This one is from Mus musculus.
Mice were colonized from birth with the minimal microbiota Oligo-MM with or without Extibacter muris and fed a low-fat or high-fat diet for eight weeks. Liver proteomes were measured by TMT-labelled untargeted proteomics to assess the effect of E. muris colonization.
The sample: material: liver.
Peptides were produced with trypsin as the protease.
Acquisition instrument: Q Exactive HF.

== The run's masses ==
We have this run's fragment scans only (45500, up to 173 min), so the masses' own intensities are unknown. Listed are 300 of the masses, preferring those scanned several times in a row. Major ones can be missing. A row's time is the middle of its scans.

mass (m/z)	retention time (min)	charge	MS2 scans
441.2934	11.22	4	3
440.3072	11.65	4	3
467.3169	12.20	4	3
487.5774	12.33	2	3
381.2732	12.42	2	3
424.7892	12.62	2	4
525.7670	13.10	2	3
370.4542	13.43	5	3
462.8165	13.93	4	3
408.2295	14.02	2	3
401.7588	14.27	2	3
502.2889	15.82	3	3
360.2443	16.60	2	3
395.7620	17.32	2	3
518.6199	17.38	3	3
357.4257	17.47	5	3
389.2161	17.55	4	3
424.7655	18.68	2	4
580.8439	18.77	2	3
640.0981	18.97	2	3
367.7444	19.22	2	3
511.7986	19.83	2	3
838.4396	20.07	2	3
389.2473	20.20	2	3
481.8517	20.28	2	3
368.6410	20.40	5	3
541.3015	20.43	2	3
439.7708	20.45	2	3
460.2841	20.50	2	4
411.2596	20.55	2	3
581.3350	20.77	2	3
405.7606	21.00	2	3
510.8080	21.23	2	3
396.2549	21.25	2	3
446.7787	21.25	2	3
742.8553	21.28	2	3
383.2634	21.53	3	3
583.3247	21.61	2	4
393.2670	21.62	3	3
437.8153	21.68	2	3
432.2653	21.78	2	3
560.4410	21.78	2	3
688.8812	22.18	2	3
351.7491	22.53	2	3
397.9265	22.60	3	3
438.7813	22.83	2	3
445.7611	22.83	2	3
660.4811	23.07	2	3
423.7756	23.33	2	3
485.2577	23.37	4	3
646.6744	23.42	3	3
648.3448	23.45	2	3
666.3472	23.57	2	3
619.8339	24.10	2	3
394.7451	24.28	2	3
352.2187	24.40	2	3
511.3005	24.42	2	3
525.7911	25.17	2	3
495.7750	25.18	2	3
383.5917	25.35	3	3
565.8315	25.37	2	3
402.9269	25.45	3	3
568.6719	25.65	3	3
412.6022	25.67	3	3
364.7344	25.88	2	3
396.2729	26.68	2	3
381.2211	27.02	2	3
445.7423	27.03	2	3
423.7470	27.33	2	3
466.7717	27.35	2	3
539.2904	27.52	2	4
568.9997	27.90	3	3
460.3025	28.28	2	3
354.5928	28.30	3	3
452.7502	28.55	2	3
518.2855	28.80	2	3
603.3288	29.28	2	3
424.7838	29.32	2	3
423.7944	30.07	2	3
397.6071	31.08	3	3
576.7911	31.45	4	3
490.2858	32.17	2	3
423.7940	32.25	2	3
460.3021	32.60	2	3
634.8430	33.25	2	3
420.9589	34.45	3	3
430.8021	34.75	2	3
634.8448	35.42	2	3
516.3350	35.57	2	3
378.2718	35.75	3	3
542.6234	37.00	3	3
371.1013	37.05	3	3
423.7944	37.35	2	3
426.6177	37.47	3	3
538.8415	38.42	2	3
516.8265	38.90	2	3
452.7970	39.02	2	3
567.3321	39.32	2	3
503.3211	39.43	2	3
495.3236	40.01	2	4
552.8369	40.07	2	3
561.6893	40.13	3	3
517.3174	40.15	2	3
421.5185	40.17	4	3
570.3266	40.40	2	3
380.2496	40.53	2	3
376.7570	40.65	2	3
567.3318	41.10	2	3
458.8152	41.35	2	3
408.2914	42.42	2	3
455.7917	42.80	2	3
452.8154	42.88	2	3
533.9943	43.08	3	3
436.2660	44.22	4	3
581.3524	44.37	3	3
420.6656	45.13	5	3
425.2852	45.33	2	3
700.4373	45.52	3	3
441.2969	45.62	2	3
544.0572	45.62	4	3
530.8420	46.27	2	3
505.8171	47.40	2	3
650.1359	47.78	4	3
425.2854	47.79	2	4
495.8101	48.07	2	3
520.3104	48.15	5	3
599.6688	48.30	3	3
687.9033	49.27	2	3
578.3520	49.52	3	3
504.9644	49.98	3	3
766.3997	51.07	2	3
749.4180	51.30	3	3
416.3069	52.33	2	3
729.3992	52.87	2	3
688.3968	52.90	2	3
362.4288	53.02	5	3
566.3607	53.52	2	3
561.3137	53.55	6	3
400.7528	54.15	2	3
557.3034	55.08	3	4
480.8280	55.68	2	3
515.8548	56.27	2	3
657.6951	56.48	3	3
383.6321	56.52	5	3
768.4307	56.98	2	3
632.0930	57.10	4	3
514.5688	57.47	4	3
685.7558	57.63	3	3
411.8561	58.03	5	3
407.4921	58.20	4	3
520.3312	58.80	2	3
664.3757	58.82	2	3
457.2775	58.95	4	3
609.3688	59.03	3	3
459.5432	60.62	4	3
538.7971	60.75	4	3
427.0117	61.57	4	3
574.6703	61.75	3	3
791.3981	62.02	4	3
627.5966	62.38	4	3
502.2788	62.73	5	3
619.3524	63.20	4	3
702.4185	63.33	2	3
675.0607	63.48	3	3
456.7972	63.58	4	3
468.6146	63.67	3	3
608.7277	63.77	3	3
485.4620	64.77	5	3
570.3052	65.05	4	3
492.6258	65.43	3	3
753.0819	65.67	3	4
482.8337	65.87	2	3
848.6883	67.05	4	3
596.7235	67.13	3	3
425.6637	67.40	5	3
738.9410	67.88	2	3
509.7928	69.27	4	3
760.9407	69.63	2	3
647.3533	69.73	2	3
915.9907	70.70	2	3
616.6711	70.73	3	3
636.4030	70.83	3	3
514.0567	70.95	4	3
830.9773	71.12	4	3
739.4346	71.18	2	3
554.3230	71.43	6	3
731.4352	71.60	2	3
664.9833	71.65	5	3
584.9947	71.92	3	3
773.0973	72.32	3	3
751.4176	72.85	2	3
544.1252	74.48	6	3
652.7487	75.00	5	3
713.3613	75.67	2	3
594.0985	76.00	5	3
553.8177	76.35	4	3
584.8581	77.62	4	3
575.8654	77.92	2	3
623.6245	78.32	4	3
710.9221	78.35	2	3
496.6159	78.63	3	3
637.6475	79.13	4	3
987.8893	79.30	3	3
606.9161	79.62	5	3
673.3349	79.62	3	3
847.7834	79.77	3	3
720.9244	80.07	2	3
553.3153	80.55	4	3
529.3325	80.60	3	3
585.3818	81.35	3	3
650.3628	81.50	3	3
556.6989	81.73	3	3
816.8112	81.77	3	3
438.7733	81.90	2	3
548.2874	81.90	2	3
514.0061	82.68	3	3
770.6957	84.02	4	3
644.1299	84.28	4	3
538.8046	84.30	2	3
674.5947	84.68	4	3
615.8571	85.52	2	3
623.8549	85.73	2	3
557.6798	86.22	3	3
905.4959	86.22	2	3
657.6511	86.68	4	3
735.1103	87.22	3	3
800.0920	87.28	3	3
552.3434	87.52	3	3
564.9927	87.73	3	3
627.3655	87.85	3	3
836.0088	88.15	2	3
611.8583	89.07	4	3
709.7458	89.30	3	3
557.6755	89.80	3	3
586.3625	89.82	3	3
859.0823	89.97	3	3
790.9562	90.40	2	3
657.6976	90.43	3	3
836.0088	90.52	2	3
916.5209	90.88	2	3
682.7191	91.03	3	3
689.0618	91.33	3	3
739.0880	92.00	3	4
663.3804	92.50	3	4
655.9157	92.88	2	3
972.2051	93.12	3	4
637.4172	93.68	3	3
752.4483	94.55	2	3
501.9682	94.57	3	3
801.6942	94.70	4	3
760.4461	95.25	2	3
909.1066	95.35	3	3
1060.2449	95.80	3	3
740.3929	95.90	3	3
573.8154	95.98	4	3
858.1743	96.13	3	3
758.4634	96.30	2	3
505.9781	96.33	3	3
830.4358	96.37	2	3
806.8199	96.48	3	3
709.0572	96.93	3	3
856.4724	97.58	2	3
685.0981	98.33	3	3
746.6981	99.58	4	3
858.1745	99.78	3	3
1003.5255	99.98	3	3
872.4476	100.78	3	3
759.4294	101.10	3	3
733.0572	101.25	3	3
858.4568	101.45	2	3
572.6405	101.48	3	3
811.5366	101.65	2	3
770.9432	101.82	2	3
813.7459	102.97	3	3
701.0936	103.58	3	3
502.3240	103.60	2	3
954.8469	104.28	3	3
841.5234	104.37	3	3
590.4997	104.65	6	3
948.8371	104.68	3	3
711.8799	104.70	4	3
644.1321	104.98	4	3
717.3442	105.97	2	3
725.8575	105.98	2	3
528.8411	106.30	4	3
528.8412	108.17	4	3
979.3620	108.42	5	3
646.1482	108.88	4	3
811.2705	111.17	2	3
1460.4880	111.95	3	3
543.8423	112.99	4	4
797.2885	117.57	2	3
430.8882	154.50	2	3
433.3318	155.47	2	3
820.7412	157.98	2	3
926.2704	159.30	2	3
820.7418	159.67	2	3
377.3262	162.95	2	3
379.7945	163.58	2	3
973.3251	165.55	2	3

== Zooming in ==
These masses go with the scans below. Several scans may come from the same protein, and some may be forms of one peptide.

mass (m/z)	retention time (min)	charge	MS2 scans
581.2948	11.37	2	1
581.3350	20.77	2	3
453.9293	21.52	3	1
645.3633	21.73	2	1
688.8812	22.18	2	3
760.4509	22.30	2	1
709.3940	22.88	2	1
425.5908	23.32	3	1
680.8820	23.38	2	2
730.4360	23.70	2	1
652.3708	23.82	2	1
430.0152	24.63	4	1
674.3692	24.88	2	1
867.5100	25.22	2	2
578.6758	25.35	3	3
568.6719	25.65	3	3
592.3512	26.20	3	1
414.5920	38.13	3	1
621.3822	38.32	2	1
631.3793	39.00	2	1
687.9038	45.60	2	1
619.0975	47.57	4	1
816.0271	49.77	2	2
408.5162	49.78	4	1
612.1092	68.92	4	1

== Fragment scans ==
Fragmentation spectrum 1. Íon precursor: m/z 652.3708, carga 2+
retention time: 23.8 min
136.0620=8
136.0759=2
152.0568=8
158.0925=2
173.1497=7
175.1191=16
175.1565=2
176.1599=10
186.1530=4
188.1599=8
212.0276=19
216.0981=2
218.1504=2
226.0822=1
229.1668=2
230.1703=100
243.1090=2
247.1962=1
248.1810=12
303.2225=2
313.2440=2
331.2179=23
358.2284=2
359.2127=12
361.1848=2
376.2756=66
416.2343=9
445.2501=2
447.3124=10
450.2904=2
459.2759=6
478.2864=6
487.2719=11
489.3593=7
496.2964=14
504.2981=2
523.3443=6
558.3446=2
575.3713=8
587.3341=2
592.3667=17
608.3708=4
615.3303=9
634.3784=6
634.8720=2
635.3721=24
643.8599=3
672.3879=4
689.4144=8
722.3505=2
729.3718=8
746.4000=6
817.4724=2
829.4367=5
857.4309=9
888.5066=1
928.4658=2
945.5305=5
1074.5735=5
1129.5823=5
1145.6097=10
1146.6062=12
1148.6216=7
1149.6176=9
Matches:
1. [TMT6plex]-EGAQNQAK[TMT6plex]: 0.99
From: Ribosome-binding protein 1 (Rrbp1, Q99PL5)
Marked peaks:
- 230.1703: intact tag
- 376.2756: y1+
- 331.2179: a1+
- 359.2127: b1+
- 487.2719: b3+
- 447.3124: y2+
- 857.4309: b6+
- 416.2343: b2+
- 615.3303: b4+
- 729.3718: b5+
- 575.3713: y3+
- 689.4144: y4+
- 459.2759: a3+
- 945.5305: y7+
- 829.4367: a6+
- 672.3879: y4-NH3+
- 643.8599: prec-NH3++
- 558.3446: y3-NH3+
- 587.3341: a4+
- 928.4658: b7+
- 817.4724: y5+
- 888.5066: y6+

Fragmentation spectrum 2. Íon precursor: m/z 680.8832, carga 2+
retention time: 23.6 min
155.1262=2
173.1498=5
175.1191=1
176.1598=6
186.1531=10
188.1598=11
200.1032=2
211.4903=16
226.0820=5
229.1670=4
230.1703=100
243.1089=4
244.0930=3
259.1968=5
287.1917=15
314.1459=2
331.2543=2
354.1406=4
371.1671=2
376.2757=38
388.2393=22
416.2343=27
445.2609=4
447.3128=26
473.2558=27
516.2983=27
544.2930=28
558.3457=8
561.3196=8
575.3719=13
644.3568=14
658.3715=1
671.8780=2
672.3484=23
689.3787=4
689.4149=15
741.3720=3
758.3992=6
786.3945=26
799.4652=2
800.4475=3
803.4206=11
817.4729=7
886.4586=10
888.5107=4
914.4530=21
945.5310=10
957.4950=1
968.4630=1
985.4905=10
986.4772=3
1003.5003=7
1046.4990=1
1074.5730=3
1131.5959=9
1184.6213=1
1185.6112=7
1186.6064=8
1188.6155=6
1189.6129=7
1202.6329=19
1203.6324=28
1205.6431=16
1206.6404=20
Compared with scan 1, the neutral mass is about 57.02 Da heavier. Recurring here: that scan's y1+, y2+, y3+, y4+, y5+, y6+ and y7+. Shifted by that mass: that scan's b1+ to 416.2343 (b2+ here), b2+ to 473.2558 (b3+ here), b3+ to 544.2930 (b4+ here), b4+ to 672.3484 (b5+ here), b5+ to 786.3945 (b6+ here).
Matches:
1. [TMT6plex]-GEGAQNQAK[TMT6plex]: 0.99
From: Ribosome-binding protein 1 (Rrbp1, Q99PL5)
Marked peaks:
- 230.1703: intact tag
- 376.2757: y1+
- 544.2930: b4+
- 473.2558: b3+
- 416.2343: b2+
- 516.2983: a4+
- 447.3128: y2+
- 786.3945: b6+
- 672.3484: b5+
- 388.2393: a2+
- 914.4530: b7+
- 287.1917: b1+
- 689.4149: y4+
- 644.3568: a5+
- 575.3719: y3+
- 886.4586: a7+
- 985.4905: b8+
- 945.5310: y7+
- 558.3457: y3-NH3+
- 817.4729: y5+
- 758.3992: a6+
- 259.1968: a1+
- 445.2609: a3+
- 243.1089: internal QN
- 888.5107: y6+
- 1074.5730: y8+
- 800.4475: y5-NH3+
- 371.1671: internal QNQ
- 200.1032: internal AQ
- 671.8780: prec-H2O++
- 314.1459: internal AQN
- 957.4950: a8+
- 968.4630: b8-NH3+

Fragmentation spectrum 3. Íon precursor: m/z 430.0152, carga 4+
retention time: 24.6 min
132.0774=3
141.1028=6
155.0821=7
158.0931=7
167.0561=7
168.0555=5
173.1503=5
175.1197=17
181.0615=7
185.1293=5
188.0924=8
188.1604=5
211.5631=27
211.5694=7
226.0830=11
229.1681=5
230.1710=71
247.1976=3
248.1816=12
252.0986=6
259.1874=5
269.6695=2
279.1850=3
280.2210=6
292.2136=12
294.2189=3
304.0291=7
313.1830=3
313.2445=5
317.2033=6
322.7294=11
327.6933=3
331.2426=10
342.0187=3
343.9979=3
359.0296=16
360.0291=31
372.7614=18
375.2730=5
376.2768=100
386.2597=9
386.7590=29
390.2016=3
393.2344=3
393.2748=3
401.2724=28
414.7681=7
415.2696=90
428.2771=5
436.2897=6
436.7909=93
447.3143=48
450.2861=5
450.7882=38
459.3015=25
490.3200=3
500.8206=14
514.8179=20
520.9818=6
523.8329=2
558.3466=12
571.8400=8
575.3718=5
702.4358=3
Matches:
1. [TMT6plex]-K[TMT6plex]GQGAQNQAK[TMT6plex]: 0.99
From: Ribosome-binding protein 1 (Rrbp1, Q99PL5)
Marked peaks:
- 376.2768: y1+
- 415.2696: b4++
- 230.1710: intact tag
- 447.3143: y2+
- 450.7882: b5++
- 386.7590: b3++
- 514.8179: b6++
- 558.3466: y3-NH3+
- 322.7294: b2++
- 571.8400: b7++
- 575.3718: y3+
- 294.2189: b1++

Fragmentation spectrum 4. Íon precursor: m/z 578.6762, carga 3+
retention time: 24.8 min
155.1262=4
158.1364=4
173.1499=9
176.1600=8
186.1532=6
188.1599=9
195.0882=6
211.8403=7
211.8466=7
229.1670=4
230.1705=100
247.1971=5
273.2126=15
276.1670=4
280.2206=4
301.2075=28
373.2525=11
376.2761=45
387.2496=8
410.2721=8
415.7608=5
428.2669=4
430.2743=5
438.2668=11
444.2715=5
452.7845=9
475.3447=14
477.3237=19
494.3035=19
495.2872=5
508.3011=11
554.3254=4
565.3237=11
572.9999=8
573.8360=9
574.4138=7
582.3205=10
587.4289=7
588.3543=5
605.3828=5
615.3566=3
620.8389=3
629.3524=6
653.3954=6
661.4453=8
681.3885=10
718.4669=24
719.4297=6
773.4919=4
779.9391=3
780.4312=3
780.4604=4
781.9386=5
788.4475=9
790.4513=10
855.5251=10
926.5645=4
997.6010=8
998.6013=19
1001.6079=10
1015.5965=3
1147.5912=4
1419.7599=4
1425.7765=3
Matches:
1. [TMT6plex]-K[TMT6plex]GEGGQNQTK[TMT6plex]: 0.99
From: Ribosome-binding protein 1 (Rrbp1, Q99PL5)
Marked peaks:
- 230.1705: intact tag
- 376.2761: y1+
- 477.3237: y2+
- 565.3237: b7++
- 508.3011: b6++
- 387.2496: b3++
- 572.9999: prec-NH3+++
- 587.4289: b1+
- 629.3524: b8++
- 719.4297: y4+
- 444.2715: b5++
- 588.3543: y3-NH3+
- 415.7608: b4++
- 605.3828: y3+
- 1147.5912: y9+
- 773.4919: b3+
- 620.8389: b8-NH3++
- 1015.5965: b6+
Likely also present: [TMT6plex]-AHGSVVK[TMT6plex] (2+), giving b2+ 438.2668, y2+ 475.3447, b3+ 495.2872, y3+ 574.4138, b4+ 582.3205, y4+ 661.4453, b5+ 681.3885, y5+ 718.4669, b6+ 780.4604, y6+ 855.5251

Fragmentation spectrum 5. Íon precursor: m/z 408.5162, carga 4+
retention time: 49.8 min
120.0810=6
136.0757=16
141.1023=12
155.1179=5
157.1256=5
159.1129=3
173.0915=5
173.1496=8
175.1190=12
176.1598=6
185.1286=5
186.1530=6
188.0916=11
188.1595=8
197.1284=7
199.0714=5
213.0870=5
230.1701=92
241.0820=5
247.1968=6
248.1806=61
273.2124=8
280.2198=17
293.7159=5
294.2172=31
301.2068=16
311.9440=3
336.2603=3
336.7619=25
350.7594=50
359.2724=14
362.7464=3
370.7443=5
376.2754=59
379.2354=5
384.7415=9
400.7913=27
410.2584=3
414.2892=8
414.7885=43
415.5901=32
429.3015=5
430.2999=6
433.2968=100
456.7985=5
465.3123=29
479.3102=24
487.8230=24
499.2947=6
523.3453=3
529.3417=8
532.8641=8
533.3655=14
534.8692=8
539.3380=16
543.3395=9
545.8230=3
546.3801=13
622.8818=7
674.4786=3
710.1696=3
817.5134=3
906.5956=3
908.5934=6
Matches:
1. [TMT6plex]-K[TMT6plex]LQEQLGK[TMT6plex]: 0.99
From: Ribosome-binding protein 1 (Rrbp1, Q99PL5)
Marked peaks:
- 433.2968: y2+
- 230.1701: intact tag
- 376.2754: y1+
- 350.7594: b2++
- 414.7885: b3++
- 294.2172: b1++
- 479.3102: b4++
- 546.3801: y3+
- 543.3395: b5++

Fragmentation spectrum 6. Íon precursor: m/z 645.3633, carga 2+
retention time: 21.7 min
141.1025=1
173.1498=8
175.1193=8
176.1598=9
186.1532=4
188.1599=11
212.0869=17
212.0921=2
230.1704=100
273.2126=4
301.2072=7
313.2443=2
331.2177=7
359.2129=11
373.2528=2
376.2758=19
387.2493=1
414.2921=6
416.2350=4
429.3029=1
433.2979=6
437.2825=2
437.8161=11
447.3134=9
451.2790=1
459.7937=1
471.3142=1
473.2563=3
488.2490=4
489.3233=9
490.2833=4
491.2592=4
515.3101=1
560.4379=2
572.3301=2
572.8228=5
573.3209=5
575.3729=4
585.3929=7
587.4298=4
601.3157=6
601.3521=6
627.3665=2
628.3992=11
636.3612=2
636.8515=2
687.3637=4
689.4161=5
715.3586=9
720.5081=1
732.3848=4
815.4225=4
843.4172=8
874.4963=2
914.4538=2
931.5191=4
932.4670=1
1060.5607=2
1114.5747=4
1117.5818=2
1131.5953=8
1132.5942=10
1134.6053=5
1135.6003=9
Matches:
1. [TMT6plex]-EGGQNQAK[TMT6plex]: 0.99
From: Ribosome-binding protein 1 (Rrbp1, Q99PL5)
Marked peaks:
- 230.1704: intact tag
- 376.2758: y1+
- 359.2129: b1+
- 715.3586: b5+
- 447.3134: y2+
- 843.4172: b6+
- 331.2177: a1+
- 601.3157: b4+
- 573.3209: a4+
- 689.4161: y4+
- 575.3729: y3+
- 815.4225: a6+
- 416.2350: b2+
- 687.3637: a5+
- 931.5191: y7+
- 473.2563: b3+
- 636.8515: prec-NH3++
- 914.4538: b7+
- 636.3612: prec-H2O++
- 874.4963: y6+
- 429.3029: y2-H2O+

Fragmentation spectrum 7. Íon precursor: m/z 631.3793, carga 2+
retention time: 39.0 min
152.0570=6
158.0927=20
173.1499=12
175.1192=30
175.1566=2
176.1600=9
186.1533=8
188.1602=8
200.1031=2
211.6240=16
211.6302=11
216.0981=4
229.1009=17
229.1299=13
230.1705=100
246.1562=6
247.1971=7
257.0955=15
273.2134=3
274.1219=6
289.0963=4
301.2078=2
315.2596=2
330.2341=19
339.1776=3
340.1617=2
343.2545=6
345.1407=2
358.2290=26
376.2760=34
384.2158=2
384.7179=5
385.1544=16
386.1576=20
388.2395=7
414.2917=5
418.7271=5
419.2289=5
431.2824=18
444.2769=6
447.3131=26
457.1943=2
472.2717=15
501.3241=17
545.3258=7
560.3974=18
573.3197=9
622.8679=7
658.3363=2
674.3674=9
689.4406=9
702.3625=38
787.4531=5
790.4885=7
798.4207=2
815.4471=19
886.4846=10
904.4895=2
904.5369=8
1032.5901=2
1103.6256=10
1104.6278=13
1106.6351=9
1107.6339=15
Matches:
1. [TMT6plex]-QNTELAK[TMT6plex]: 0.99
From: Ribosome-binding protein 1 (Rrbp1, Q99PL5)
Marked peaks:
- 230.1705: intact tag
- 702.3625: b4+
- 376.2760: y1+
- 447.3131: y2+
- 358.2290: b1+
- 330.2341: a1+
- 815.4471: b5+
- 560.3974: y3+
- 472.2717: b2+
- 886.4846: b6+
- 674.3674: a4+
- 689.4406: y4+
- 573.3197: b3+
- 904.5369: y6+
- 790.4885: y5+
- 545.3258: a3+
- 622.8679: prec-NH3++
- 444.2769: a2+
- 787.4531: a5+
- 345.1407: internal NTE
- 798.4207: b5-NH3+

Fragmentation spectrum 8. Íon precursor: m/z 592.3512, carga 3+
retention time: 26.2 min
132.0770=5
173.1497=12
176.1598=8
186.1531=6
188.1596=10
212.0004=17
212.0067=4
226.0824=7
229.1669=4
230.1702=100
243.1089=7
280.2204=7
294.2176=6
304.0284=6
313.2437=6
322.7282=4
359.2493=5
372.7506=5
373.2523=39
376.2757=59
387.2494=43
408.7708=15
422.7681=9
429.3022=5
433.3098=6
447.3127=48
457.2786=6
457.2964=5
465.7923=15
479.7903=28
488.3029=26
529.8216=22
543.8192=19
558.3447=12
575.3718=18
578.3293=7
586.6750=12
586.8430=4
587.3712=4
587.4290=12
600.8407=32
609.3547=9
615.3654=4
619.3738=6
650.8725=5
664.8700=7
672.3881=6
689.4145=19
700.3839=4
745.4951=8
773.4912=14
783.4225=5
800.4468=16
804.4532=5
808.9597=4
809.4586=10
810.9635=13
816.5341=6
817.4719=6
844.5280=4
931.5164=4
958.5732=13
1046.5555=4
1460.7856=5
Matches:
1. [TMT6plex]-K[TMT6plex]GEANQNQAK[TMT6plex]: 0.99
From: Ribosome-binding protein 1 (Rrbp1, Q99PL5)
Marked peaks:
- 230.1702: intact tag
- 376.2757: y1+
- 447.3127: y2+
- 387.2494: b3++
- 600.8407: b7++
- 479.7903: b5++
- 543.8192: b6++
- 689.4145: y4+
- 575.3718: y3+
- 800.4468: y5-NH3+
- 773.4912: b3+
- 958.5732: b5+
- 558.3447: y3-NH3+
- 587.4290: b1+
- 586.6750: prec-NH3+++
- 422.7681: b4++
- 745.4951: a3+
- 664.8700: b8++
- 243.1089: internal NQ
- 816.5341: a4+
- 672.3881: y4-NH3+
- 294.2176: b1++
- 817.4719: y5+
- 429.3022: y2-H2O+
- 359.2493: y1-NH3+
- 844.5280: b4+
- 700.3839: b9++
- 931.5164: y6+
- 322.7282: b2++

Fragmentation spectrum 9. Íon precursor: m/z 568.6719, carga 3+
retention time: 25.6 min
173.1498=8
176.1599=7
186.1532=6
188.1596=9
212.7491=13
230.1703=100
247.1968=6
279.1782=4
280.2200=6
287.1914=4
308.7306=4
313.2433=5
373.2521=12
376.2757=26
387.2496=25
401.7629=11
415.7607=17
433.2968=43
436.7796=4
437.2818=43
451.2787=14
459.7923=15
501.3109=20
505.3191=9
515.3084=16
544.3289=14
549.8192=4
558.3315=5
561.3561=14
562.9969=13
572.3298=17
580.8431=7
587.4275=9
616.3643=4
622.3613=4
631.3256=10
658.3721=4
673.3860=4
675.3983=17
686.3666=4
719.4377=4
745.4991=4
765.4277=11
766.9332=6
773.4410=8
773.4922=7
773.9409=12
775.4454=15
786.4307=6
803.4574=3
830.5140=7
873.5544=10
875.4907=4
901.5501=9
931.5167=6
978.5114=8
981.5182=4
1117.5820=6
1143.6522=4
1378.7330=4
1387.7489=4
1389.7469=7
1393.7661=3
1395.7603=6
Matches:
1. [TMT6plex]-K[TMT6plex]GEGAQNQGK[TMT6plex]: 0.99
From: Ribosome-binding protein 1 (Rrbp1, Q99PL5)
Marked peaks:
- 230.1703: intact tag
- 433.2968: y2+
- 376.2757: y1+
- 387.2496: b3++
- 572.3298: b7++
- 675.3983: y4+
- 415.7607: b4++
- 515.3084: b6++
- 451.2787: b5++
- 544.3289: y3-NH3+
- 561.3561: y3+
- 562.9969: prec-NH3+++
- 873.5544: a5+
- 587.4275: b1+
- 901.5501: b5+
- 830.5140: b4+
- 773.4922: b3+
- 786.4307: y5-NH3+
- 931.5167: y7+
- 1117.5820: y9+
- 1143.6522: b7+
- 658.3721: y4-NH3+
- 745.4991: a3+
- 803.4574: y5+

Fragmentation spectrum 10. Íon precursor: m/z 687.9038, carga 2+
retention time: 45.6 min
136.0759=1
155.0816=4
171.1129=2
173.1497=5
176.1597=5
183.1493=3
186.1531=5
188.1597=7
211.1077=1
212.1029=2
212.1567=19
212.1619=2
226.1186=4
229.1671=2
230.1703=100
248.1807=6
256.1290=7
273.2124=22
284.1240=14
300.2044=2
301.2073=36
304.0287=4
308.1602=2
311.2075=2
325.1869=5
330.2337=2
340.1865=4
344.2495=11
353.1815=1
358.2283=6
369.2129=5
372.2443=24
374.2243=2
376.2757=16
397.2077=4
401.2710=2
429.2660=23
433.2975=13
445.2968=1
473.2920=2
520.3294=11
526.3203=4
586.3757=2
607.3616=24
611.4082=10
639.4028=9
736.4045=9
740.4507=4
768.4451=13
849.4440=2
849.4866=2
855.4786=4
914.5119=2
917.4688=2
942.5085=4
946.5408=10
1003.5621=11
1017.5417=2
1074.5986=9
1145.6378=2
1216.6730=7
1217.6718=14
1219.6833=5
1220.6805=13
Matches:
1. [TMT6plex]-AAGPLESSGK[TMT6plex]: 0.99
From: Ribosome-binding protein 1 (Rrbp1, Q99PL5)
Marked peaks:
- 230.1703: intact tag
- 301.2073: b1+
- 372.2443: b2+
- 607.3616: y4+
- 429.2660: b3+
- 273.2124: a1+
- 376.2757: y1+
- 433.2975: y2+
- 768.4451: b6+
- 1003.5621: y8+
- 520.3294: y3+
- 344.2495: a2+
- 946.5408: y7+
- 611.4082: a5+
- 1074.5986: y9+
- 736.4045: y5+
- 639.4028: b5+
- 740.4507: a6+
- 155.0816: internal GP
- 397.2077: internal GPLE
- 226.1186: internal AGP
- 340.1865: internal PLE
- 942.5085: b8+
- 526.3203: b4+
- 855.4786: b7+
- 914.5119: a8+
- 401.2710: a3+
- 849.4866: y6+

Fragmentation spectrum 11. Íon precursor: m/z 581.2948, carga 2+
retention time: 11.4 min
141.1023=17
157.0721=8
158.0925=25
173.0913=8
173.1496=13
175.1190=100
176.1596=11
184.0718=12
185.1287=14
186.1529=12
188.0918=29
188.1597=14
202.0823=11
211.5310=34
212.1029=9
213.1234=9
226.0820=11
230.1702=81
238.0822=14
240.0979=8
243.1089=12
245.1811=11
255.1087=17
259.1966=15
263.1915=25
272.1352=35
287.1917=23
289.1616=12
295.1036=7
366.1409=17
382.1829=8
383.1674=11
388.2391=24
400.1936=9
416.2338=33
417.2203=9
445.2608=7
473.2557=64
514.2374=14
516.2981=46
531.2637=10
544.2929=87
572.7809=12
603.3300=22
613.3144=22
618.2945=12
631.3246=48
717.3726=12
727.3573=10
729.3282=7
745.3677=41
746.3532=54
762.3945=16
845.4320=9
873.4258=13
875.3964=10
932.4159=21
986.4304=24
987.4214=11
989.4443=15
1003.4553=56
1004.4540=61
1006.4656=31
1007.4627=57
Matches:
1. [TMT6plex]-GEGASNQNR: 0.99
From: Ribosome-binding protein 1 (Rrbp1, Q99PL5)
Marked peaks:
- 175.1190: y1+
- 544.2929: b4+
- 230.1702: intact tag
- 473.2557: b3+
- 746.3532: y7+
- 631.3246: b5+
- 516.2981: a4+
- 745.3677: b6+
- 272.1352: y2-NH3+
- 416.2338: b2+
- 158.0925: y1-NH3+
- 388.2391: a2+
- 287.1917: b1+
- 613.3144: b5-H2O+
- 603.3300: a5+
- 259.1966: a1+
- 514.2374: y4-NH3+
- 873.4258: b7+
- 289.1616: y2+
- 618.2945: y5+
- 243.1089: internal NQ
- 572.7809: prec-NH3++
- 717.3726: a6+
- 184.0718: internal SN-H2O
- 202.0823: internal SN
- 875.3964: y8+
- 727.3573: b6-H2O+
- 531.2637: y4+
- 400.1936: y3-NH3+
- 417.2203: y3+
- 845.4320: a7+
- 445.2608: a3+
- 729.3282: y7-NH3+

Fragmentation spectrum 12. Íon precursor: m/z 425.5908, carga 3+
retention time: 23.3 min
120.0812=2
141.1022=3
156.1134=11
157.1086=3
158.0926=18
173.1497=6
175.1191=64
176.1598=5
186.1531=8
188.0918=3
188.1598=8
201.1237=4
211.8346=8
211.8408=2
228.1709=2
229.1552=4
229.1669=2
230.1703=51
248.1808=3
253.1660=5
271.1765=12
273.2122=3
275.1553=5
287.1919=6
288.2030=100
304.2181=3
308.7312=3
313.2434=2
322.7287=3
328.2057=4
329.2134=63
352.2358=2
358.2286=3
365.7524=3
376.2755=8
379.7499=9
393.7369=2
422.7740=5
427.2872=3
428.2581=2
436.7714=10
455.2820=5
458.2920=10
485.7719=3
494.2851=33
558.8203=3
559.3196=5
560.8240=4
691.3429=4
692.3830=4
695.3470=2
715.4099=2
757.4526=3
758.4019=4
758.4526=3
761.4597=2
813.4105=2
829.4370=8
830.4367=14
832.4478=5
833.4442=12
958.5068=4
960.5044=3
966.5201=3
Matches:
1. [TMT6plex]-GK[TMT6plex]NNDLR: 0.98
From: Ribosome-binding protein 1 (Rrbp1, Q99PL5)
Marked peaks:
- 288.2030: y2+
- 175.1191: y1+
- 230.1703: intact tag
- 494.2851: b5++
- 158.0926: y1-NH3+
- 271.1765: y2-NH3+
- 436.7714: b4++
- 379.7499: b3++
- 287.1919: b1+
- 322.7287: b2++
- 157.1086: y1-H2O+
- 485.7719: b5-NH3++
- 428.2581: b4-NH3++

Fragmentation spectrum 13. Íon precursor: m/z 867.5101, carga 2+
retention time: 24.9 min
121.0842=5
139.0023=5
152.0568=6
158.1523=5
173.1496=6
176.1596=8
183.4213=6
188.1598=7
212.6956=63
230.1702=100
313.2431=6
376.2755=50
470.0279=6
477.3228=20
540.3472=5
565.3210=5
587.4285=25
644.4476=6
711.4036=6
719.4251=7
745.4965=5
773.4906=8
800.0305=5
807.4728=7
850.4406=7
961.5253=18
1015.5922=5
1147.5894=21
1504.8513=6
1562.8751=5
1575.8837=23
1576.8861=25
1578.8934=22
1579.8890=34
The same neutral mass as scan 4, in a different charge state and at about the same time. The peaks in common include scan 4's b1+, b3+, b6+, b7++, y1+, y2+, y4+ and y9+.
Matches:
1. [TMT6plex]-K[TMT6plex]GEGGQNQTK[TMT6plex]: 0.99
From: Ribosome-binding protein 1 (Rrbp1, Q99PL5)
Marked peaks:
- 230.1702: intact tag
- 376.2755: y1+
- 587.4285: b1+
- 1147.5894: y9+
- 477.3228: y2+
- 961.5253: y7+
- 773.4906: b3+
- 719.4251: y4+
- 644.4476: b2+
- 745.4965: a3+
- 1015.5922: b6+
- 565.3210: b7++

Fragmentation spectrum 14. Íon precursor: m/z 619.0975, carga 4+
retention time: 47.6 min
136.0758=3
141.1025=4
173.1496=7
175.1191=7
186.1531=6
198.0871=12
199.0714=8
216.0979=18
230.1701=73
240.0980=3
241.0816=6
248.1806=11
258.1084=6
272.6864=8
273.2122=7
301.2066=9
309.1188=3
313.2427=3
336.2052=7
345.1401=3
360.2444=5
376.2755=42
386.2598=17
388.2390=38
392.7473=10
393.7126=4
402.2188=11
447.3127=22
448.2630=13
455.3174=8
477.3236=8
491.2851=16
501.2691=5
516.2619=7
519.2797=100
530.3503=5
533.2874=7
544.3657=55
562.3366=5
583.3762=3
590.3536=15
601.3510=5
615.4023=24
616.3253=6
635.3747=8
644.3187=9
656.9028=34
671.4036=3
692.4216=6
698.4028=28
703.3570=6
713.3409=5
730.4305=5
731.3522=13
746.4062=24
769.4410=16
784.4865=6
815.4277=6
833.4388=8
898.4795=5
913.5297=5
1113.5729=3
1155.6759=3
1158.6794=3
Matches:
1. [TMT6plex]-ASMVQSQEAPK[TMT6plex]QDAPAK[TMT6plex]: 0.99
From: Ribosome-binding protein 1 (Rrbp1, Q99PL5)
Marked peaks:
- 519.2797: b3+
- 230.1701: intact tag
- 544.3657: y3+
- 376.2755: y1+
- 388.2390: b2+
- 656.9028: y8++
- 698.4028: internal PK[TMT6plex]QD
- 615.4023: y4+
- 746.4062: b5+
- 447.3127: y2+
- 216.0979: internal QS
- 491.2851: a3+
- 769.4410: internal PK[TMT6plex]QDA
- 198.0871: internal QS-H2O
- 301.2066: b1+
- 272.6864: y3++
- 455.3174: internal PK[TMT6plex]
- 833.4388: b6+
- 273.2122: a1+
- 692.4216: y9++
- 258.1084: internal QE
- 815.4277: b6-H2O+
- 360.2444: a2+
- 501.2691: b3-H2O+
- 730.4305: y5+
- 601.3510: internal K[TMT6plex]QD
- 345.1401: internal SQE
- 583.3762: internal PK[TMT6plex]Q
- 240.0980: internal QE-H2O

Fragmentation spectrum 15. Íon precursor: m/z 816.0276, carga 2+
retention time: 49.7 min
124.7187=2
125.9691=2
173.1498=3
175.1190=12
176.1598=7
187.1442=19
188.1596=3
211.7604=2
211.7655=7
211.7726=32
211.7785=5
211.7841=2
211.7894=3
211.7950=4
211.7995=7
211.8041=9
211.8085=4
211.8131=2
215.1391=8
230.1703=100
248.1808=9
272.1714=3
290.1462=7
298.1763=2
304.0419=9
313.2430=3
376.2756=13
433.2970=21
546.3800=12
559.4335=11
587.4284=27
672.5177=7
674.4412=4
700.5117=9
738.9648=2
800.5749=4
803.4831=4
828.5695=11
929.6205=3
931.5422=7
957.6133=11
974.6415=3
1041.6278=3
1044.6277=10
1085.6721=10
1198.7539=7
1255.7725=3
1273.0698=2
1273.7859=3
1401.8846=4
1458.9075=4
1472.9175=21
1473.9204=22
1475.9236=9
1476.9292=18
The same neutral mass as scan 5, in a different charge state and at about the same time. Recurring here: that scan's y1+, y2+ and y3+.
Matches:
1. [TMT6plex]-K[TMT6plex]LQEQLGK[TMT6plex]: 0.99
From: Ribosome-binding protein 1 (Rrbp1, Q99PL5)
Marked peaks:
- 230.1703: intact tag
- 587.4284: b1+
- 433.2970: y2+
- 376.2756: y1+
- 546.3800: y3+
- 559.4335: a1+
- 957.6133: b4+
- 828.5695: b3+
- 1044.6277: y7+
- 1085.6721: b5+
- 700.5117: b2+
- 931.5422: y6+
- 1198.7539: b6+
- 672.5177: a2+
- 803.4831: y5+
- 674.4412: y4+
- 800.5749: a3+
- 1255.7725: b7+
- 929.6205: a4+

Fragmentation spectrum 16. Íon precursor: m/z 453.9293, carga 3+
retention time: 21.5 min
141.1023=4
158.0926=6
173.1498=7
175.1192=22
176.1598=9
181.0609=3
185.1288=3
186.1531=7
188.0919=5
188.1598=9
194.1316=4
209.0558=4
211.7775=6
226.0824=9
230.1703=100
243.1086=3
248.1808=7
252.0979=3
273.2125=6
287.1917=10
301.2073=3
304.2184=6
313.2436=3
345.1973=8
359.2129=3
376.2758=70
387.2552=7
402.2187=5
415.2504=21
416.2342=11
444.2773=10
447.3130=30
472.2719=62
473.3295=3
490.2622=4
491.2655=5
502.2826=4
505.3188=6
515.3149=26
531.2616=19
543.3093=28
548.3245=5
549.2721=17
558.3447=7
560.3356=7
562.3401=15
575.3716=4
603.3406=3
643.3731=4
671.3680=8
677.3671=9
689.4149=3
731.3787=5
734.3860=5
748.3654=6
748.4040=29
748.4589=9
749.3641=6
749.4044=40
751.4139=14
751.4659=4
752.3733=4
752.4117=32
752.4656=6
Against scan 3, this peptide measures about 357.27 Da lighter. Shared peaks include that scan's y1+, y2+ and y3+.
Matches:
1. [TMT6plex]-GQGAQNQAK[TMT6plex]: 0.99
From: Ribosome-binding protein 1 (Rrbp1, Q99PL5)
Marked peaks:
- 230.1703: intact tag
- 376.2758: y1+
- 472.2719: b3+
- 447.3130: y2+
- 543.3093: b4+
- 515.3149: a4+
- 415.2504: b2+
- 444.2773: a3+
- 287.1917: b1+
- 671.3680: b5+
- 387.2552: a2+
- 558.3447: y3-NH3+
- 575.3716: y3+
- 643.3731: a5+
- 689.4149: y4+

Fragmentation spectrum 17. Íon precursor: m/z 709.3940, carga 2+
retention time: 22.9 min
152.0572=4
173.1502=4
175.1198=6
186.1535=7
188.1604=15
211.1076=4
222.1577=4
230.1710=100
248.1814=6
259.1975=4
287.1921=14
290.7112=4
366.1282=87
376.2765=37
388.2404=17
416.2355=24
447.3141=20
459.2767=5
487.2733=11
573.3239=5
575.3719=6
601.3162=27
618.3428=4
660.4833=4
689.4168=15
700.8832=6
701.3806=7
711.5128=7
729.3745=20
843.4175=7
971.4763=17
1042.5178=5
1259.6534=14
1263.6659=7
Against scan 8, this peptide measures about 357.26 Da lighter. The peaks in common include that scan's y1+, y2+, y3+ and y4+. Moved by the same mass: scan 8's b3+ to 416.2355 (b2+ here), b4+ to 487.2733 (b3+ here), b5+ to 601.3162 (b4+ here).
Matches:
1. [TMT6plex]-GEANQNQAK[TMT6plex]: 0.99
From: Ribosome-binding protein 1 (Rrbp1, Q99PL5)
Marked peaks:
- 230.1710: intact tag
- 376.2765: y1+
- 601.3162: b4+
- 416.2355: b2+
- 729.3745: b5+
- 447.3141: y2+
- 388.2404: a2+
- 971.4763: b7+
- 689.4168: y4+
- 287.1921: b1+
- 487.2733: b3+
- 843.4175: b6+
- 701.3806: a5+
- 700.8832: prec-NH3++
- 575.3719: y3+
- 459.2767: a3+
- 573.3239: a4+
- 1042.5178: b8+
- 259.1975: a1+

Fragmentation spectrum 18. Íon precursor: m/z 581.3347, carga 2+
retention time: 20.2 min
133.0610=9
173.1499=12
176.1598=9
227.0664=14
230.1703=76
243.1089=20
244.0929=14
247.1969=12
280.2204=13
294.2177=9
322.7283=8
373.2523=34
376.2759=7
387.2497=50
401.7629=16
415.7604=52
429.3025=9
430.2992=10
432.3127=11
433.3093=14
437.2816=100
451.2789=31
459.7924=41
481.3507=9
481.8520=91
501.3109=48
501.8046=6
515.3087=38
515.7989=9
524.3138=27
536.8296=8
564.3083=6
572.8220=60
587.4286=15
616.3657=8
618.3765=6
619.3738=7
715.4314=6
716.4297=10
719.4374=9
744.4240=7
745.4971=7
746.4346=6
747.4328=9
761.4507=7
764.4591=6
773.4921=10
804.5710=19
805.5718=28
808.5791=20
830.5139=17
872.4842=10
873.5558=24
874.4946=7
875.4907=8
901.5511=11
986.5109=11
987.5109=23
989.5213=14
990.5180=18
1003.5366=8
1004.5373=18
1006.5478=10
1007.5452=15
Relative to scan 9, the neutral mass is about 542.34 Da lighter. Recurring here: that scan's b1+, b3+, b4+, b4++, b5+, b5++ and b6++. Shifted by that mass: that scan's y4+ to 133.0610 (y1+ here).
Matches:
1. [TMT6plex]-K[TMT6plex]GEGAQN: 0.95
From: Ribosome-binding protein 1 (Rrbp1, Q99PL5)
Marked peaks:
- 230.1703: intact tag
- 572.8220: prec-NH3++
- 415.7604: b4++
- 515.3087: b6++
- 451.2789: b5++
- 873.5558: a5+
- 243.1089: y2-H2O+
- 830.5139: b4+
- 587.4286: b1+
- 244.0929: y2-NH3+
- 901.5511: b5+
- 773.4921: b3+
- 133.0610: y1+
- 745.4971: a3+

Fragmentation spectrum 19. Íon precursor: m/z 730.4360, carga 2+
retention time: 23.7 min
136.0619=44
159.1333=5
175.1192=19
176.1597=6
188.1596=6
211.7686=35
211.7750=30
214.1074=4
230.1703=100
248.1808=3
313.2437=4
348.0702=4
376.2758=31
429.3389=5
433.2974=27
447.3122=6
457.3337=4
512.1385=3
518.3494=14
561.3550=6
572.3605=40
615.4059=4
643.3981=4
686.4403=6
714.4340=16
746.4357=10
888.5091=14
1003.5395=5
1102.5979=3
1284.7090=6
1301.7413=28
Matches:
1. K[TMT6plex]VDAAANQGK[TMT6plex]: 0.80
2. [TMT6plex]-KVDAAANQGK[TMT6plex]: 0.20
From: Ribosome-binding protein 1 (Rrbp1, Q99PL5)
Marked peaks, assuming the first:
- 230.1703: intact tag
- 572.3605: b3+
- 376.2758: y1+
- 433.2974: y2+
- 714.4340: b5+
- 888.5091: y7+
- 746.4357: y5+
- 686.4403: a5+
- 561.3550: y3+
- 429.3389: a2+
- 1003.5395: y8+
- 643.3981: b4+
- 457.3337: b2+
- 615.4059: a4+
- 1102.5979: y9+

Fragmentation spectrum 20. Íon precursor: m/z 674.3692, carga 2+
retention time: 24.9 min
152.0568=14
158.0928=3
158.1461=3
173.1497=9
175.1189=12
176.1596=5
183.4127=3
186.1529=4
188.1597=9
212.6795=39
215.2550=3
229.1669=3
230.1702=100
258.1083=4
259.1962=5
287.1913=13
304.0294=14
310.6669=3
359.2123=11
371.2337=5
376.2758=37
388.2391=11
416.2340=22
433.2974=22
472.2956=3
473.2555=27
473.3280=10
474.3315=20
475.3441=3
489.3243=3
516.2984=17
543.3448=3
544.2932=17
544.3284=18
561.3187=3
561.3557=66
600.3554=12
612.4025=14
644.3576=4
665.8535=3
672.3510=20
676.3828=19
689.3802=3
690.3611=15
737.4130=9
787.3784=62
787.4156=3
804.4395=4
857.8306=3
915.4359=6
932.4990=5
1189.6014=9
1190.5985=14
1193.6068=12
Compared with scan 9, this peptide measures about 356.27 Da lighter. Recurring here: scan 9's y1+, y2+ and y3+. Shifted by that mass: that scan's b7+ to 787.3784 (b6+ here).
Matches:
1. [TMT6plex]-GEGAQN[Deamidated]QGK[TMT6plex]: 0.99
From: Ribosome-binding protein 1 (Rrbp1, Q99PL5)
Marked peaks:
- 230.1702: intact tag
- 561.3557: y3+
- 787.3784: b6+
- 376.2758: y1+
- 473.2555: b3+
- 433.2974: y2+
- 416.2340: b2+
- 672.3510: b5+
- 676.3828: y4+
- 544.3284: y3-NH3+
- 544.2932: b4+
- 516.2984: a4+
- 287.1913: b1+
- 388.2391: a2+
- 915.4359: b7+
- 932.4990: y7+
- 259.1962: a1+
- 644.3576: a5+
- 258.1083: internal EGA
- 804.4395: y5+
- 665.8535: prec-NH3++
- 787.4156: y5-NH3+
- 543.3448: y3-H2O+

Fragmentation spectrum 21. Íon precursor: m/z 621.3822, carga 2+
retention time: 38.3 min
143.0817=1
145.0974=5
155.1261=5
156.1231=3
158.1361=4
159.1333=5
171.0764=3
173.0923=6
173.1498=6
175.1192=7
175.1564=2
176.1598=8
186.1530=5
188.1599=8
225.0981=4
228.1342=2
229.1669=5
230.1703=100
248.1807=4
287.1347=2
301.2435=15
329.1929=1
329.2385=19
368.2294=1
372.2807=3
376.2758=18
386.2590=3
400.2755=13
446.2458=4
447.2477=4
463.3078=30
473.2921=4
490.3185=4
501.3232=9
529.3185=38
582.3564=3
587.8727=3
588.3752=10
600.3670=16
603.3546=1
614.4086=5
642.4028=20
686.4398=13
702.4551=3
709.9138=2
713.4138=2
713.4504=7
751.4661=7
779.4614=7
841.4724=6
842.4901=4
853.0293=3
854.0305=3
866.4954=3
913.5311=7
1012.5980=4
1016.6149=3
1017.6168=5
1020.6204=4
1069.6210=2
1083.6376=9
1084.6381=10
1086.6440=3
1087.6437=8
Matches:
1. [TMT6plex]-VAELHSK[TMT6plex]: 0.99
From: Ribosome-binding protein 1 (Rrbp1, Q99PL5)
Marked peaks:
- 230.1703: intact tag
- 529.3185: b3+
- 463.3078: y2+
- 642.4028: b4+
- 329.2385: b1+
- 376.2758: y1+
- 600.3670: y3+
- 301.2435: a1+
- 400.2755: b2+
- 501.3232: a3+
- 913.5311: y6+
- 713.4504: y4+
- 779.4614: b5+
- 751.4661: a5+
- 614.4086: a4+
- 842.4901: y5+
- 225.0981: internal HS
- 582.3564: y3-H2O+
- 372.2807: a2+
- 866.4954: b6+

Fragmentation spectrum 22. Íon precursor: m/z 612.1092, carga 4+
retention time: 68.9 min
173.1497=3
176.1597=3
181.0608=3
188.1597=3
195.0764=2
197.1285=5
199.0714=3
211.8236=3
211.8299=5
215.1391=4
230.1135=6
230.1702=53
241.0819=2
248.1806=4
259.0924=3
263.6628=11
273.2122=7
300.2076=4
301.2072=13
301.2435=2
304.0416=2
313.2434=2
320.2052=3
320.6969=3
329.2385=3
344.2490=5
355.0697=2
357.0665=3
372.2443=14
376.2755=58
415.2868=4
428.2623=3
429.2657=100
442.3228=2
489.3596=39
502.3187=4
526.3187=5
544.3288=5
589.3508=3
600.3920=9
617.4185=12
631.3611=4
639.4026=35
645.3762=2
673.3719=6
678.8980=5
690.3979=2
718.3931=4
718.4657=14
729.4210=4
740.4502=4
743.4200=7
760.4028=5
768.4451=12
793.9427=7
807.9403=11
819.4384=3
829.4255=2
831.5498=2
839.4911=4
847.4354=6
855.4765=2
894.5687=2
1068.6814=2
Relative to scan 10, the neutral mass is about 1070.61 Da heavier. Shared peaks include that scan's b1+, b2+, b3+, b4+, b5+, b6+, b7+ and y1+.
Matches:
1. [TMT6plex]-AAGPLESSGK[TMT6plex]EEITQLK[TMT6plex]: 0.99
From: Ribosome-binding protein 1 (Rrbp1, Q99PL5)
Marked peaks:
- 429.2657: b3+
- 376.2755: y1+
- 230.1702: intact tag
- 489.3596: y2+
- 639.4026: b5+
- 372.2443: b2+
- 718.4657: y4+
- 301.2072: b1+
- 768.4451: b6+
- 617.4185: y3+
- 807.9403: b12++
- 600.3920: y3-NH3+
- 743.4200: b11++
- 273.2122: a1+
- 673.3719: internal GK[TMT6plex]EE
- 230.1135: internal TQ
- 344.2490: a2+
- 197.1285: internal IT-H2O
- 678.8980: b10++
- 526.3187: b4+
- 544.3288: internal GK[TMT6plex]E
- 740.4502: a6+
- 502.3187: internal SGK[TMT6plex]
- 415.2868: internal GK[TMT6plex]
- 631.3611: internal SGK[TMT6plex]E
- 215.1391: internal IT
- 839.4911: y11++
- 589.3508: internal SSGK[TMT6plex]
- 259.0924: internal EE
- 831.5498: y5+
- 855.4765: b7+
- 241.0819: internal EE-H2O

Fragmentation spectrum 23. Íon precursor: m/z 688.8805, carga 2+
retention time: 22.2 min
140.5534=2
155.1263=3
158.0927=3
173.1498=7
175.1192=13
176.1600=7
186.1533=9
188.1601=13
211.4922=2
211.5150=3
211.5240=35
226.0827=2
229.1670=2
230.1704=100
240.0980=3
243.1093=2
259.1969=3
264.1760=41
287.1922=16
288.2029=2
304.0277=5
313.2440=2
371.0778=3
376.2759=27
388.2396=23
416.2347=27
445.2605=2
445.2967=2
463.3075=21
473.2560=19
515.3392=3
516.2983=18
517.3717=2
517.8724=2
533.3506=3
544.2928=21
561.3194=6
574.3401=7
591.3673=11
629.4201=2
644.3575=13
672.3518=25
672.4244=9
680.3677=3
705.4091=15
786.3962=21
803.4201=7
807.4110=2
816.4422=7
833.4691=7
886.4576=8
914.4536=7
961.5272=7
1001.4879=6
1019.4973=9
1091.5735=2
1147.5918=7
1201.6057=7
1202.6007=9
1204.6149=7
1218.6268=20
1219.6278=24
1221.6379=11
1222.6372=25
Matches:
1. [TMT6plex]-GEGAQNQSK[TMT6plex]: 0.99
From: Ribosome-binding protein 1 (Rrbp1, Q99PL5)
Marked peaks:
- 230.1704: intact tag
- 416.2347: b2+
- 376.2759: y1+
- 672.3518: b5+
- 388.2396: a2+
- 463.3075: y2+
- 786.3962: b6+
- 544.2928: b4+
- 473.2560: b3+
- 516.2983: a4+
- 287.1922: b1+
- 705.4091: y4+
- 644.3575: a5+
- 591.3673: y3+
- 886.4576: a7+
- 914.4536: b7+
- 574.3401: y3-NH3+
- 833.4691: y5+
- 961.5272: y7+
- 816.4422: y5-NH3+
- 1001.4879: b8+
- 680.3677: prec-NH3++
- 259.1969: a1+
- 445.2605: a3+
- 445.2967: y2-H2O+

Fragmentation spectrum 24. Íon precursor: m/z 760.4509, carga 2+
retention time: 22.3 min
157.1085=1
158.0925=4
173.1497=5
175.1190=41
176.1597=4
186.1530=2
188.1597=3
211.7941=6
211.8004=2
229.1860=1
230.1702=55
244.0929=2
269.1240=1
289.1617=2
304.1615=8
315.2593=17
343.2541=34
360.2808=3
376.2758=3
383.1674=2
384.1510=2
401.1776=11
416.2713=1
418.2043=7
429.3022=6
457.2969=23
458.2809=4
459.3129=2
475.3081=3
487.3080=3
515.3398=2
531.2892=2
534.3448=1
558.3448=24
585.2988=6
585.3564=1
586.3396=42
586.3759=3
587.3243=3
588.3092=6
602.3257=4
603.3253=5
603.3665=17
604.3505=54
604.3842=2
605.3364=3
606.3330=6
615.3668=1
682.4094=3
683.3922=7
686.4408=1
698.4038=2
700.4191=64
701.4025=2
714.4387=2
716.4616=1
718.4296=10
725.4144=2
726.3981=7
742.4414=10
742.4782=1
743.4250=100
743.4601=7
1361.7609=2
Matches: not identified

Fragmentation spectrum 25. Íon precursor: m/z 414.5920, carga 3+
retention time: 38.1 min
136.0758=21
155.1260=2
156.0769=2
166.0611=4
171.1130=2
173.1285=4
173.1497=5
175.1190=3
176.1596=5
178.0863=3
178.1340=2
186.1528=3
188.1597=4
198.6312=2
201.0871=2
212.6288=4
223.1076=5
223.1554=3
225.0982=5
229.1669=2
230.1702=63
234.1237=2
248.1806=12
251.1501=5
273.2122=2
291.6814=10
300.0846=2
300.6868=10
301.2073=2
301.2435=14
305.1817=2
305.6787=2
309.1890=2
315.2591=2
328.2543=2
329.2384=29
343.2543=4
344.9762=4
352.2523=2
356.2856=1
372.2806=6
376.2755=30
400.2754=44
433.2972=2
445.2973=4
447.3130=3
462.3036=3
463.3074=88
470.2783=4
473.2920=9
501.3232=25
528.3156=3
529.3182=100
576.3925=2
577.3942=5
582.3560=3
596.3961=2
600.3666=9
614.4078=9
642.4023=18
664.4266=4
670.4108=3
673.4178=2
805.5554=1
Same neutral mass as scan 21, in a different charge state and at about the same time. Recurring here: scan 21's b1+, b2+, b3+, b4+, y1+, y2+ and y3+.
Matches:
1. [TMT6plex]-VAELHSK[TMT6plex]: 0.95
From: Ribosome-binding protein 1 (Rrbp1, Q99PL5)
Marked peaks:
- 529.3182: b3+
- 463.3074: y2+
- 230.1702: intact tag
- 400.2754: b2+
- 376.2755: y1+
- 329.2384: b1+
- 501.3232: a3+
- 642.4023: b4+
- 301.2435: a1+
- 291.6814: y3-H2O++
- 300.6868: y3++
- 614.4078: a4+
- 600.3666: y3+
- 372.2806: a2+
- 225.0982: internal HS
- 251.1501: internal LH
- 445.2973: y2-H2O+
- 582.3560: y3-H2O+
- 223.1554: internal LH-CO
- 201.0871: internal AE
- 305.1817: y6+++

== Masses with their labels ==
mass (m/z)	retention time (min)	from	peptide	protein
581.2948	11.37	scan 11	[TMT6plex]-GEGASNQNR	Rrbp1
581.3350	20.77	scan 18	[TMT6plex]-K[TMT6plex]GEGAQN	Rrbp1
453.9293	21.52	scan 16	[TMT6plex]-GQGAQNQAK[TMT6plex]	Rrbp1
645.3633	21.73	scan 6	[TMT6plex]-EGGQNQAK[TMT6plex]	Rrbp1
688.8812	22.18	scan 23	[TMT6plex]-GEGAQNQSK[TMT6plex]	Rrbp1
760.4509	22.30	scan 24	not assigned	-
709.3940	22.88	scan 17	[TMT6plex]-GEANQNQAK[TMT6plex]	Rrbp1
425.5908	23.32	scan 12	[TMT6plex]-GK[TMT6plex]NNDLR	Rrbp1
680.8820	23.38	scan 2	[TMT6plex]-GEGAQNQAK[TMT6plex]	Rrbp1
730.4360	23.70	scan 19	K[TMT6plex]VDAAANQGK[TMT6plex] (site uncertain)	Rrbp1
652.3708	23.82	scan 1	[TMT6plex]-EGAQNQAK[TMT6plex]	Rrbp1
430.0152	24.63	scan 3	[TMT6plex]-K[TMT6plex]GQGAQNQAK[TMT6plex]	Rrbp1
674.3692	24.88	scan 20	[TMT6plex]-GEGAQN[Deamidated]QGK[TMT6plex]	Rrbp1
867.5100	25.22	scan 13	[TMT6plex]-K[TMT6plex]GEGGQNQTK[TMT6plex]	Rrbp1
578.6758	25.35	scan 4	[TMT6plex]-K[TMT6plex]GEGGQNQTK[TMT6plex]	Rrbp1
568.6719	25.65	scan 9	[TMT6plex]-K[TMT6plex]GEGAQNQGK[TMT6plex]	Rrbp1
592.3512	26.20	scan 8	[TMT6plex]-K[TMT6plex]GEANQNQAK[TMT6plex]	Rrbp1
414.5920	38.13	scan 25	[TMT6plex]-VAELHSK[TMT6plex]	Rrbp1
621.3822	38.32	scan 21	[TMT6plex]-VAELHSK[TMT6plex]	Rrbp1
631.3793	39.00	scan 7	[TMT6plex]-QNTELAK[TMT6plex]	Rrbp1
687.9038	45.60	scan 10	[TMT6plex]-AAGPLESSGK[TMT6plex]	Rrbp1
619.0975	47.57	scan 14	[TMT6plex]-ASMVQSQEAPK[TMT6plex]QDAPAK[TMT6plex]	Rrbp1
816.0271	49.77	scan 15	[TMT6plex]-K[TMT6plex]LQEQLGK[TMT6plex]	Rrbp1
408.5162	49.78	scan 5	[TMT6plex]-K[TMT6plex]LQEQLGK[TMT6plex]	Rrbp1
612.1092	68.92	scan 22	[TMT6plex]-AAGPLESSGK[TMT6plex]EEITQLK[TMT6plex]	Rrbp1

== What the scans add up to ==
- Scans 1, 2, 3, 4, 5, 6, 7, 8, 9, 10, 11, 12, 13, 14, 15, 16, 17, 18, 19, 20, 21, 22, 23 and 25: 21 peptides of Ribosome-binding protein 1 (Rrbp1, Q99PL5). These scans cover residues 200-219, 221-229, 262-269, 321-329, 391-410, 733-741, 792-801, 813-829, 1023-1029, 1118-1124, 1215-1221, 1529-1545 and 1585-1592 of its 1605 residues.